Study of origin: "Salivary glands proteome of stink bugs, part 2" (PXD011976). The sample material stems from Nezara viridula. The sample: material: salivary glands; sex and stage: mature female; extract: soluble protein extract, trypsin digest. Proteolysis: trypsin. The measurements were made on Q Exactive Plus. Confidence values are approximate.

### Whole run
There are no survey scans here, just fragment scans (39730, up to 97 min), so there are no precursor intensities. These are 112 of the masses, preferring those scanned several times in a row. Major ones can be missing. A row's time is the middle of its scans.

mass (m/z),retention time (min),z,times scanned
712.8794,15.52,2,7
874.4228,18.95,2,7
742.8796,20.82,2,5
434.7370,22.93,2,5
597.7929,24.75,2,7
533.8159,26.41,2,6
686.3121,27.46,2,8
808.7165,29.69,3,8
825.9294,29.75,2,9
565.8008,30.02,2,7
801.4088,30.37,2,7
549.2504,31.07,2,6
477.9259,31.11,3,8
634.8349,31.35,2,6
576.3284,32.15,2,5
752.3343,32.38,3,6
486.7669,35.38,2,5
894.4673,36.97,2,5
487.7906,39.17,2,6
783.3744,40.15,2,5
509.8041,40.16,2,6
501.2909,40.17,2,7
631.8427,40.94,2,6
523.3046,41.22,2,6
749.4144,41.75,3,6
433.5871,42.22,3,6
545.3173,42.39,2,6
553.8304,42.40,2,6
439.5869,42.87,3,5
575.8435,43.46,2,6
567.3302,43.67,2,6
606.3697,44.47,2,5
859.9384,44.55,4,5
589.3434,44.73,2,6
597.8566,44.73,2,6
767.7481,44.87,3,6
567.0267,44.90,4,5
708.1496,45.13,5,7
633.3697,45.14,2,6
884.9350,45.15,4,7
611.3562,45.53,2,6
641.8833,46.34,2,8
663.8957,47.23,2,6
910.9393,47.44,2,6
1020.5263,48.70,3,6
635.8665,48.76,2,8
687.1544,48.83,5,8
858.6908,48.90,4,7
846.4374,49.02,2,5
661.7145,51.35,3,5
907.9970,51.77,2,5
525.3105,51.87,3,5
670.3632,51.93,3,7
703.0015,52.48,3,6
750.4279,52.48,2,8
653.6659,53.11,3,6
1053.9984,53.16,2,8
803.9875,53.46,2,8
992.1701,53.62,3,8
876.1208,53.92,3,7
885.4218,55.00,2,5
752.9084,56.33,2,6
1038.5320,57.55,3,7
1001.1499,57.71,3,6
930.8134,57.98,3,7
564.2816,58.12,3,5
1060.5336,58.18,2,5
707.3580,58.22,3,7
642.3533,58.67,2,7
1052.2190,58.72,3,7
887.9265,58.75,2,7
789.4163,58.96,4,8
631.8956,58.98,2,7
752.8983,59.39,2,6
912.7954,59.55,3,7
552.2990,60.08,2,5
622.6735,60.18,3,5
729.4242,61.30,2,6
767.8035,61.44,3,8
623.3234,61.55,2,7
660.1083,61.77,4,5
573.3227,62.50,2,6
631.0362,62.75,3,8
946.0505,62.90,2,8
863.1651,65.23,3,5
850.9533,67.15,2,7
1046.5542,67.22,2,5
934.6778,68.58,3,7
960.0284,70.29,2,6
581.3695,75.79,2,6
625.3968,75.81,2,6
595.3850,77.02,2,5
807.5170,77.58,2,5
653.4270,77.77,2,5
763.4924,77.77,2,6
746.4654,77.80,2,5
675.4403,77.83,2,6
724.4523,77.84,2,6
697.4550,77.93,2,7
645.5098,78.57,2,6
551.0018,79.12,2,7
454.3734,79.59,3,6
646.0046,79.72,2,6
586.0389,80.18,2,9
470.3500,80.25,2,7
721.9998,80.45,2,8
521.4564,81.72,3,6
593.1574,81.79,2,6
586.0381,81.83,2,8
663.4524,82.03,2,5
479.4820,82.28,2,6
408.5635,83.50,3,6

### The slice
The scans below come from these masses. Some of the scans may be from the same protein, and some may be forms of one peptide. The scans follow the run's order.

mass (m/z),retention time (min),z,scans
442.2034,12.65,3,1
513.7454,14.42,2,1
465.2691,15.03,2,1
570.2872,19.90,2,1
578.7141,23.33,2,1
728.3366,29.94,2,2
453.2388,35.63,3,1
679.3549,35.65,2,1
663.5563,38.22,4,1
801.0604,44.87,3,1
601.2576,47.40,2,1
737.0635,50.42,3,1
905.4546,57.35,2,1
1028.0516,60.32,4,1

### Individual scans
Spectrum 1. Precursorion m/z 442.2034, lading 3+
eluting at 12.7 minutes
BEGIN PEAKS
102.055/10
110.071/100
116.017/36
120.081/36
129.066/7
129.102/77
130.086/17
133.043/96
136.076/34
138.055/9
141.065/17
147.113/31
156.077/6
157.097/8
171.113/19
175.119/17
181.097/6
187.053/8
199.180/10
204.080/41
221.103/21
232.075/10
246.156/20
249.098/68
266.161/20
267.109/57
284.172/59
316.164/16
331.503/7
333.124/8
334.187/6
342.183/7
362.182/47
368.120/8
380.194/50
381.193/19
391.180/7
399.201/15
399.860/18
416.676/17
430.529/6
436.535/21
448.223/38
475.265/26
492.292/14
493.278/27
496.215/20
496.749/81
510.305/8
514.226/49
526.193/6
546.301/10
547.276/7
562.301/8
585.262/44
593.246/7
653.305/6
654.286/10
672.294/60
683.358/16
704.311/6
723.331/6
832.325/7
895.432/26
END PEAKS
Putative peptide: EHILC(+57.02)SADDHK
Conf.: 99%
Not ruled out: -
From: Cadherin domain-containing protein (NEZAVI_LOCUS14110, A0A9P0MT09)
Matched peaks: a1 = 102.055 | H immonium = 110.071 | y1-H2O = 129.102 | y1-NH3 = 130.086 | C(cam) immonium = 133.043 | y1 = 147.113 | b2-H2O = 249.098 | y2-H2O = 266.161 | b2 = 267.109 | y2 = 284.172 | b3-H2O = 362.182 | internal DDH = 368.120 | b3 = 380.194 | y3 = 399.201 | b4-H2O = 475.265 | b4 = 493.278 | y4-H2O = 496.215 | y4 = 514.226 | y5 = 585.262 | b5 = 653.305 | y6-H2O = 654.286 | y6 = 672.294 | y7 = 832.325

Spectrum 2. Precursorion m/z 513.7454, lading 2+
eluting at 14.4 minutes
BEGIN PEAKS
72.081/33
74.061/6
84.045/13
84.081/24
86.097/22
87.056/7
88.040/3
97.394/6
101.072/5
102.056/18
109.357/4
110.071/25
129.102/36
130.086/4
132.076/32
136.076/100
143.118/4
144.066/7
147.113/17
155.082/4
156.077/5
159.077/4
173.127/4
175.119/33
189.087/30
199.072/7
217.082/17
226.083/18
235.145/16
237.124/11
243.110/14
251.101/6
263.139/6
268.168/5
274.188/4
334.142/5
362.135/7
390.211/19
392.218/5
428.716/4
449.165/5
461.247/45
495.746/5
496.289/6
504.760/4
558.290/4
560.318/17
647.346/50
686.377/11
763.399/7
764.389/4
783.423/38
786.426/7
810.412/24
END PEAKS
Putative peptide: DTYSVASQR
Conf.: 99%
Not ruled out: -
From: Cadherin domain-containing protein (NEZAVI_LOCUS14110, A0A9P0MT09)
Matched peaks: V immonium = 72.081 | T immonium = 74.061 | Q-NH3 immonium = 84.045 | a1 = 88.040 | Q immonium = 101.072 | Y immonium = 136.076 | internal AS = 159.077 | y1 = 175.119 | a2 = 189.087 | b2-H2O = 199.072 | b2 = 217.082 | internal YS = 251.101 | b3-H2O = 362.135 | y3 = 390.211 | b4-H2O = 449.165 | y4 = 461.247 | y5 = 560.318 | y6 = 647.346 | y7 = 810.412

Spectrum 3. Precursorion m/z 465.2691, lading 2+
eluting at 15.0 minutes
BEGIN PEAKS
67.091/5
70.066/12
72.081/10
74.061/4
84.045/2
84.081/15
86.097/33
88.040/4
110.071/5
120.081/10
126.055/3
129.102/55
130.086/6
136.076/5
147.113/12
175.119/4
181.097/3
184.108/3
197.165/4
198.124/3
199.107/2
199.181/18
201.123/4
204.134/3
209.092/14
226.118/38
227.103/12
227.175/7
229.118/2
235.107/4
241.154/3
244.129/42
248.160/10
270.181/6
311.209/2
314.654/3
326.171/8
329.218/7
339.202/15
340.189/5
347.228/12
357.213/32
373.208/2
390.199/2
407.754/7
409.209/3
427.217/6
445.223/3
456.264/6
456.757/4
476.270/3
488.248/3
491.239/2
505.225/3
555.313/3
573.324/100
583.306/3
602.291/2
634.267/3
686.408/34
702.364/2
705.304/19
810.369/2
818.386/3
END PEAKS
Putative peptide: VKEPESIK
Conf.: 45%
Not ruled out: VKEEPSIK (30%)
The peaks leave doubt about the order of one residue pair.
Matched peaks for the leading candidate: P immonium = 70.066 | V immonium = 72.081 | E-H2O immonium = 84.045 | K-NH3 immonium = 84.081 | L/I immonium = 86.097 | y1-H2O = 129.102 | y1-NH3 = 130.086 | y1 = 147.113 | a3 = 329.218 | b3-H2O = 339.202 | b3-NH3 = 340.189 | y3 = 347.228 | b3 = 357.213 | internal PESI = 427.217 | prec-H2O^2 = 456.264 | prec-NH3^2 = 456.757 | y4 = 476.270 | y5-H2O = 555.313 | y5 = 573.324 | b5 = 583.306 | y6 = 702.364

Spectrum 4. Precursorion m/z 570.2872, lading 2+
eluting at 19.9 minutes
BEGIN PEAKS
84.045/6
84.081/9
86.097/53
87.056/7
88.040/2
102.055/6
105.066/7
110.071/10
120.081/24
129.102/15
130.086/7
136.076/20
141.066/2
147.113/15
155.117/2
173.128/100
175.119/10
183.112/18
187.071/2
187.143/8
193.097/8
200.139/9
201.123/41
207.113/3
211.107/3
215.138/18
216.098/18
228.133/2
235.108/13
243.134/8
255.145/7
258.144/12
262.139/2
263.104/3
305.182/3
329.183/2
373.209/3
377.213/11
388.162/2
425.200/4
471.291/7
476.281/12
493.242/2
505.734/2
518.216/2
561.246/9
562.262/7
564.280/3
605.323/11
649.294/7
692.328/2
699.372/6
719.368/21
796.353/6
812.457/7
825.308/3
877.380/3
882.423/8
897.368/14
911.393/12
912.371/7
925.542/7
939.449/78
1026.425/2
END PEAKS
Putative peptide: SIGYNEVTTR
Conf.: 99%
Not ruled out: -
From: Suppressor of forked domain-containing protein (NEZAVI_LOCUS12462, A0A9P0HM29)
Matched peaks: E-H2O immonium = 84.045 | L/I immonium = 86.097 | N immonium = 87.056 | E immonium = 102.055 | Y immonium = 136.076 | a2 = 173.128 | y1 = 175.119 | b2-H2O = 183.112 | b2 = 201.123 | b3 = 258.144 | y3 = 377.213 | y4 = 476.281 | y5 = 605.323 | y6 = 719.368 | y7 = 882.423 | y8 = 939.449
Probably mixed in: LEDSMAGMGTK, 2+, precursor 570.26. Ions: y1 = 147.113 | b2 = 243.134 | y3 = 305.182 | y5 = 493.242 | y6 = 564.280 | y10 = 1026.425

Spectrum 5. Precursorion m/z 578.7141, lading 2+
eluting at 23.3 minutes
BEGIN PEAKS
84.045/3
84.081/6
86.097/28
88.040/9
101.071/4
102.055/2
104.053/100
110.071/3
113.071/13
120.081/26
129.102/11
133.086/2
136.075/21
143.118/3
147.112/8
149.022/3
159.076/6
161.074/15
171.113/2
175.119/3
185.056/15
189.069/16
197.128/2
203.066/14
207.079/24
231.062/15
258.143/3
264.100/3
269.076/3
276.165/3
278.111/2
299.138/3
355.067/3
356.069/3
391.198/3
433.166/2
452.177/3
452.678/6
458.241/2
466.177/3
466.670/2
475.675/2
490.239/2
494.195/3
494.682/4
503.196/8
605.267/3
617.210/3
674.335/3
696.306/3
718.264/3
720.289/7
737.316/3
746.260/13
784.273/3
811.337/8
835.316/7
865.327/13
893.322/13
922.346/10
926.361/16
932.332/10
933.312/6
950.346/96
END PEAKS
Putative peptide: DDDDREFGMG
Conf.: 99%
Not ruled out: -
From: Staphylococcal nuclease domain-containing protein 1 (NEZAVI_LOCUS5186, A0A9P0EE14)
Matched peaks: E-H2O immonium = 84.045 | a1 = 88.040 | E immonium = 102.055 | M immonium = 104.053 | F immonium = 120.081 | y2-H2O = 189.069 | a2 = 203.066 | y2 = 207.079 | b2 = 231.062 | y3 = 264.100 | b8-H2O^2 = 466.670 | b8^2 = 475.675 | internal REFG = 490.239 | b5 = 617.210 | y6 = 696.306 | a6 = 718.264 | b6 = 746.260 | y7 = 811.337 | a7 = 865.327 | b7 = 893.322 | a8 = 922.346 | y8 = 926.361 | b8-H2O = 932.332 | b8-NH3 = 933.312 | b8 = 950.346

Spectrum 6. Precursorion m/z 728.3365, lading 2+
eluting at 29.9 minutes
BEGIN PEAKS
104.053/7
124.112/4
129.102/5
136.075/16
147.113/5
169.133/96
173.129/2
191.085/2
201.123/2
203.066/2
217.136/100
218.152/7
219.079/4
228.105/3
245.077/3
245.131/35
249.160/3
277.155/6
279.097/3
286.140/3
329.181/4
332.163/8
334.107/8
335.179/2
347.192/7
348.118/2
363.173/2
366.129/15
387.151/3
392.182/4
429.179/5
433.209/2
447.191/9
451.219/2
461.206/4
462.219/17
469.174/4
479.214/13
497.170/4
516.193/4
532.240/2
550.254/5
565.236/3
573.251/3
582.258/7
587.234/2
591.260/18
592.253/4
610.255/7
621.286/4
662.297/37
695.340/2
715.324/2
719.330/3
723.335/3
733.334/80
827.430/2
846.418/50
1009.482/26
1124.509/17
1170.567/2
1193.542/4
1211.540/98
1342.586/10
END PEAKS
Putative peptide: LMSDYLAAEDEAK
Conf.: 99%
Not ruled out: -
From: Staphylococcal nuclease domain-containing protein 1 (NEZAVI_LOCUS5186, A0A9P0EE14)
Matched peaks: M immonium = 104.053 | y1-H2O = 129.102 | Y immonium = 136.075 | y1 = 147.113 | internal MS-CO = 191.085 | y2-NH3 = 201.123 | internal SD = 203.066 | a2 = 217.136 | y2 = 218.152 | internal MS = 219.079 | internal ED = 245.077 | b2 = 245.131 | internal YL-CO = 249.160 | internal YL = 277.155 | internal DY = 279.097 | y3-H2O = 329.181 | b3 = 332.163 | internal MSD = 334.107 | y3 = 347.192 | internal SDY-H2O = 348.118 | internal SDY = 366.129 | internal AAED = 387.151 | internal DYL = 392.182 | b4-H2O = 429.179 | b4 = 447.191 | y4 = 462.219 | internal SDYL = 479.214 | internal MSDY = 497.170 | y5-H2O = 573.251 | a5 = 582.258 | y5 = 591.260 | b5 = 610.255 | y6 = 662.297 | a6 = 695.340 | y7-H2O = 715.324 | prec-H2O^2 = 719.330 | b6 = 723.335 | y7 = 733.334 | y8 = 846.418 | y9 = 1009.482 | y10 = 1124.509 | y11 = 1211.540 | y12 = 1342.586

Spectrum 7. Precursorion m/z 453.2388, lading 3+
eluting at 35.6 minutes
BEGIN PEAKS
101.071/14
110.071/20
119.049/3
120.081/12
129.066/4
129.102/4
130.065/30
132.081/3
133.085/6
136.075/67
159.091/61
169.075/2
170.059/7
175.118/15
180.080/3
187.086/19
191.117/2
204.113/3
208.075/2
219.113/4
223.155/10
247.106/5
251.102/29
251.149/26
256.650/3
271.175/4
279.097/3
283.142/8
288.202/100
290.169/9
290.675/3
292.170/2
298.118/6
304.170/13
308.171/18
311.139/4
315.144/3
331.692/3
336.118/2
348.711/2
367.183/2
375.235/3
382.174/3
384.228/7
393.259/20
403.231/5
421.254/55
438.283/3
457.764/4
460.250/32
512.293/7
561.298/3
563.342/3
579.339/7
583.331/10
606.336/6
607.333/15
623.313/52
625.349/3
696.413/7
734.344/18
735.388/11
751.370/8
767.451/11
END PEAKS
Putative peptide: HLGIWQYGDIR
Conf.: 99%
Not ruled out: -
From: Staphylococcal nuclease domain-containing protein 1 (NEZAVI_LOCUS5186, A0A9P0EE14)
Matched peaks: Q immonium = 101.071 | H immonium = 110.071 | Y immonium = 136.075 | W immonium = 159.091 | y1 = 175.118 | a2 = 223.155 | b2 = 251.149 | y2-NH3 = 271.175 | y2 = 288.202 | b5^2 = 304.170 | b3 = 308.171 | internal WQ = 315.144 | internal YGD = 336.118 | y6-H2O^2 = 367.183 | a4 = 393.259 | y3 = 403.231 | b4 = 421.254 | y4 = 460.250 | a5 = 579.339 | b5 = 607.333 | y5 = 623.313 | y6-NH3 = 734.344 | b6 = 735.388 | y6 = 751.370

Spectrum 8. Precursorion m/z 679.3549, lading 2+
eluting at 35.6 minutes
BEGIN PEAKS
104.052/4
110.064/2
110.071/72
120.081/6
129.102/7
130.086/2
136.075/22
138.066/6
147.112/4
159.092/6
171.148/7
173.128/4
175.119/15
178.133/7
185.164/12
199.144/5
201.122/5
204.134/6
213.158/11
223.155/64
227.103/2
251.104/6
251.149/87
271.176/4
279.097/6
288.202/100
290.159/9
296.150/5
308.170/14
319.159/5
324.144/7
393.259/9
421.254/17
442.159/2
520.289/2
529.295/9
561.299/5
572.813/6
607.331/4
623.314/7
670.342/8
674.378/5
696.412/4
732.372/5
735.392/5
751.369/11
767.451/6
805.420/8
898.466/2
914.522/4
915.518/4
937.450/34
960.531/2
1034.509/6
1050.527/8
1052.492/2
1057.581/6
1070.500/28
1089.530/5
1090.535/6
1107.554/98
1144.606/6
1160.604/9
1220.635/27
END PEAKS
The same neutral mass as scan 7, in a different charge state and at about the same time. Shared peaks include that scan's b3, b4, b5, b6, y1, y2, y5 and y6.
Putative peptide: HLGIWQYGDIR
Conf.: 99%
Not ruled out: -
From: Staphylococcal nuclease domain-containing protein 1 (NEZAVI_LOCUS5186, A0A9P0EE14)
Matched peaks: H immonium = 110.071 | Y immonium = 136.075 | W immonium = 159.092 | y1 = 175.119 | a2 = 223.155 | b2 = 251.149 | y2-NH3 = 271.176 | y2 = 288.202 | b3-H2O = 290.159 | b3 = 308.170 | a4 = 393.259 | b4 = 421.254 | b5 = 607.331 | y5 = 623.314 | prec-H2O^2 = 670.342 | b6 = 735.392 | y6 = 751.369 | y7 = 937.450 | y8 = 1050.527 | b9-H2O = 1052.492 | b9 = 1070.500 | y9-NH3 = 1090.535 | y9 = 1107.554 | y10 = 1220.635

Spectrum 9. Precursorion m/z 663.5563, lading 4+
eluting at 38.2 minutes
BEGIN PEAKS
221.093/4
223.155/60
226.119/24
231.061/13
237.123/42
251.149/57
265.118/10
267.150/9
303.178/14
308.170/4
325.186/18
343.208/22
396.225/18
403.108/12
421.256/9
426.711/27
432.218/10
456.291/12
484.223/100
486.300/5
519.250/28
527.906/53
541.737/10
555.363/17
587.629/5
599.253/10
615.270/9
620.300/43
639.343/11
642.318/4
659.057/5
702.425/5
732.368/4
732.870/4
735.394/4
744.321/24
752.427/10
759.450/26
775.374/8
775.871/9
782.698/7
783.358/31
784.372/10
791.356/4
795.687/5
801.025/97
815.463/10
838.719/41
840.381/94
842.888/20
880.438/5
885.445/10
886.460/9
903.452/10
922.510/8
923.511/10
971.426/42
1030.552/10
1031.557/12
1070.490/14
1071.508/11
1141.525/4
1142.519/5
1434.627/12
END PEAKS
Compared with scan 8, the neutral mass is about 1293.50 Da heavier. Recurring here: that scan's b2, b3, b4 and b6.
Putative peptide: HLGIWQYGDIRDDDDREFGMGR
Conf.: 90%
Not ruled out: -
From: Staphylococcal nuclease domain-containing protein 1 (NEZAVI_LOCUS5186, A0A9P0EE14)
Matched peaks: internal YG = 221.093 | a2 = 223.155 | internal DD = 231.061 | b2 = 251.149 | b3 = 308.170 | b4 = 421.256 | y7^2 = 426.711 | y8^2 = 484.223 | y13^3 = 527.906 | y9^2 = 541.737 | y10^2 = 599.253 | prec-H2O^4 = 659.057 | b6 = 735.394 | y18^3 = 744.321 | y13^2 = 791.356 | y20^3 = 801.025 | y21^3 = 838.719 | b14^2 = 842.888 | b7-H2O = 880.438

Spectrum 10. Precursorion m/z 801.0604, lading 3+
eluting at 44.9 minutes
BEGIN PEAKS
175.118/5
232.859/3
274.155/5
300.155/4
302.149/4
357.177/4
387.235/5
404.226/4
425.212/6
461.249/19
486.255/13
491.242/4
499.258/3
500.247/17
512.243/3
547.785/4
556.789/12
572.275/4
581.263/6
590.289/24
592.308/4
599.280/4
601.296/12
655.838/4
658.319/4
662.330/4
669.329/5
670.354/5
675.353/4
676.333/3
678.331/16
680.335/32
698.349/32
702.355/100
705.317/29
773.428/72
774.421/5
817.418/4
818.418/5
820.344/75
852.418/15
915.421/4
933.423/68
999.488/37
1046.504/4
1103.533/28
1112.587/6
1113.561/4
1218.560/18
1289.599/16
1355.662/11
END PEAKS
Putative peptide: SSIHSSVPGFLADGLLDDEGTQR
Conf.: 99%
Not ruled out: -
From: Suppressor of forked domain-containing protein (NEZAVI_LOCUS12462, A0A9P0HM29)
Matched peaks: y1 = 175.118 | internal LAD = 300.155 | internal PGF = 302.149 | internal LADG = 357.177 | y3 = 404.226 | b4 = 425.212 | y4 = 461.249 | b10-H2O^2 = 491.242 | b10^2 = 500.247 | b5 = 512.243 | b11-H2O^2 = 547.785 | b11^2 = 556.789 | y5-H2O = 572.275 | b6-H2O = 581.263 | y5 = 590.289 | b12^2 = 592.308 | b6 = 599.280 | internal PGFLAD = 601.296 | b14-H2O^2 = 669.329 | a7 = 670.354 | b14^2 = 678.331 | b7-H2O = 680.335 | b7 = 698.349 | y6 = 705.317 | y7 = 820.344 | b9 = 852.418 | y8-H2O = 915.421 | y8 = 933.423 | b10 = 999.488 | y9 = 1046.504 | y10 = 1103.533 | b11 = 1112.587 | y11 = 1218.560 | y12 = 1289.599 | b14 = 1355.662

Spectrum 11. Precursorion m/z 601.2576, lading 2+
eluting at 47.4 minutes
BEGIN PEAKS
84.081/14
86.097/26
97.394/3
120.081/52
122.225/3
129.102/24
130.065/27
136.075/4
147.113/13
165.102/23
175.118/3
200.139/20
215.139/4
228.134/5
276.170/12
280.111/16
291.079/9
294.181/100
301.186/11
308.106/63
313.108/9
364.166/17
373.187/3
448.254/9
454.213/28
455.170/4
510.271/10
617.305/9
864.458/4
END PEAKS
Putative peptide: no confident match

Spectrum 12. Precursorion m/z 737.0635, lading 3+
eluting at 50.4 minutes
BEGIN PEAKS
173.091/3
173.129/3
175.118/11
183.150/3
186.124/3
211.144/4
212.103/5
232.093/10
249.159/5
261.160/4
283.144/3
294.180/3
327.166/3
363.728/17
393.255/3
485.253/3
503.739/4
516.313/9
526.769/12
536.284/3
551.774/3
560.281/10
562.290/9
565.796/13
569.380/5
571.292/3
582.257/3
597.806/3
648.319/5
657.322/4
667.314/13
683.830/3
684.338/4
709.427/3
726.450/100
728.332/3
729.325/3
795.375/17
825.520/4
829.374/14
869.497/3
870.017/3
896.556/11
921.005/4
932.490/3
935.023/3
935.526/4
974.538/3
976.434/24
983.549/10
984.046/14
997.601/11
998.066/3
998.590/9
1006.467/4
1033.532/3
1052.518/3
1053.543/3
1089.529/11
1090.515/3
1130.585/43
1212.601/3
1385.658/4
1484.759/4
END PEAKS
Putative peptide: GDAPMLRPTC(+57.02)LTAVPLILDR
Conf.: 90%
Not ruled out: -
From: long-chain-fatty-acid--CoA ligase (NEZAVI_LOCUS2757, A0A9P0GZE5)
Matched peaks: y1 = 175.118 | y6^2 = 363.728 | y4 = 516.313 | b12-H2O^2 = 648.319 | b12^2 = 657.322 | b13-H2O^2 = 683.830 | b13-H2O^2 isotope = 684.338 | y6-NH3 = 709.427 | y6 = 726.450 | y7 = 825.520 | y15^2 = 869.497 | y8 = 896.556 | y16^2 = 935.023 | y16^2 isotope = 935.526 | y17-H2O^2 = 974.538 | y17^2 = 983.549 | y17^2 isotope = 984.046 | y9 = 997.601
Probably mixed in: SGSIPTDMVADILR, 2+, precursor 737.88. Ions: b3 = 232.093 | y8 = 932.490 | y9 = 1033.532 | y10 = 1130.585

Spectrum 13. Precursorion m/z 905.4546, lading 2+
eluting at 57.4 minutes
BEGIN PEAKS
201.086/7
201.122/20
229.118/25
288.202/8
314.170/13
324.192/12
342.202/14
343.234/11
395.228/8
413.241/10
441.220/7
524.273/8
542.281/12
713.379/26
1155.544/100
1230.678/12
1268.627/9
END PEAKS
Putative peptide: EVLAEIPDQFLNYMK
Conf.: 90%
Not ruled out: -
From: Copine-3 (NEZAVI_LOCUS14371, A0A9P0HRP3)
Matched peaks: internal AE = 201.086 | a2 = 201.122 | b2 = 229.118 | internal LAE = 314.170 | b3-H2O = 324.192 | b3 = 342.202 | b4-H2O = 395.228 | b4 = 413.241 | y3 = 441.220 | b5-H2O = 524.273 | b5 = 542.281 | y9 = 1155.544 | y10 = 1268.627

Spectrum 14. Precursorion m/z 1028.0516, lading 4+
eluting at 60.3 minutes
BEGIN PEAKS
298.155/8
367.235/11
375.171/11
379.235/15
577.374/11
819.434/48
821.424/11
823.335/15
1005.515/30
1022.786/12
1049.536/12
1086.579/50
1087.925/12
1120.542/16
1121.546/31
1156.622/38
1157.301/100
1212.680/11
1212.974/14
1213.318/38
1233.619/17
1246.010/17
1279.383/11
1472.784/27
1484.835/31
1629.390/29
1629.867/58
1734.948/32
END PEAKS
Putative peptide: none found

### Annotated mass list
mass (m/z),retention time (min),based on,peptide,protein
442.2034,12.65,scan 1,EHILC(+57.02)SADDHK,Cadherin domain-containing protein (A0A9P0MT09)
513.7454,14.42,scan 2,DTYSVASQR,Cadherin domain-containing protein (A0A9P0MT09)
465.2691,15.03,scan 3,VKEPESIK (only a guess),-
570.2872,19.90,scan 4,SIGYNEVTTR,Suppressor of forked domain-containing protein (A0A9P0HM29)
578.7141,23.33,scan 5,DDDDREFGMG,Staphylococcal nuclease domain-containing protein 1 (A0A9P0EE14)
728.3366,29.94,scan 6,LMSDYLAAEDEAK,Staphylococcal nuclease domain-containing protein 1 (A0A9P0EE14)
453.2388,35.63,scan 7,HLGIWQYGDIR,Staphylococcal nuclease domain-containing protein 1 (A0A9P0EE14)
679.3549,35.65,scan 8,HLGIWQYGDIR,Staphylococcal nuclease domain-containing protein 1 (A0A9P0EE14)
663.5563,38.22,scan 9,HLGIWQYGDIRDDDDREFGMGR,Staphylococcal nuclease domain-containing protein 1 (A0A9P0EE14)
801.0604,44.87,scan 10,SSIHSSVPGFLADGLLDDEGTQR,Suppressor of forked domain-containing protein (A0A9P0HM29)
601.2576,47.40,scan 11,unlabelled,-
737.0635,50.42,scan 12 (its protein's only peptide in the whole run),GDAPMLRPTC(+57.02)LTAVPLILDR,long-chain-fatty-acid--CoA ligase (A0A9P0GZE5) (rests on one peptide)
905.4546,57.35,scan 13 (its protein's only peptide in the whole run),EVLAEIPDQFLNYMK,Copine-3 (A0A9P0HRP3) (rests on one peptide)
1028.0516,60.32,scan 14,unlabelled,-

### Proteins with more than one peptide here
- Scans 1 and 2: 2 peptides of Cadherin domain-containing protein (NEZAVI_LOCUS14110, A0A9P0MT09). These scans cover residues 297-305 and 381-391 of its 938 residues.
- Scans 4 and 10: 2 peptides of Suppressor of forked domain-containing protein (NEZAVI_LOCUS12462, A0A9P0HM29). These scans cover residues 540-549 and 555-577 of its 714 residues.
- Scans 5, 6, 7, 8 and 9: 4 peptides of Staphylococcal nuclease domain-containing protein 1 (NEZAVI_LOCUS5186, A0A9P0EE14). These scans cover residues 870-882 and 885-906 of its 906 residues.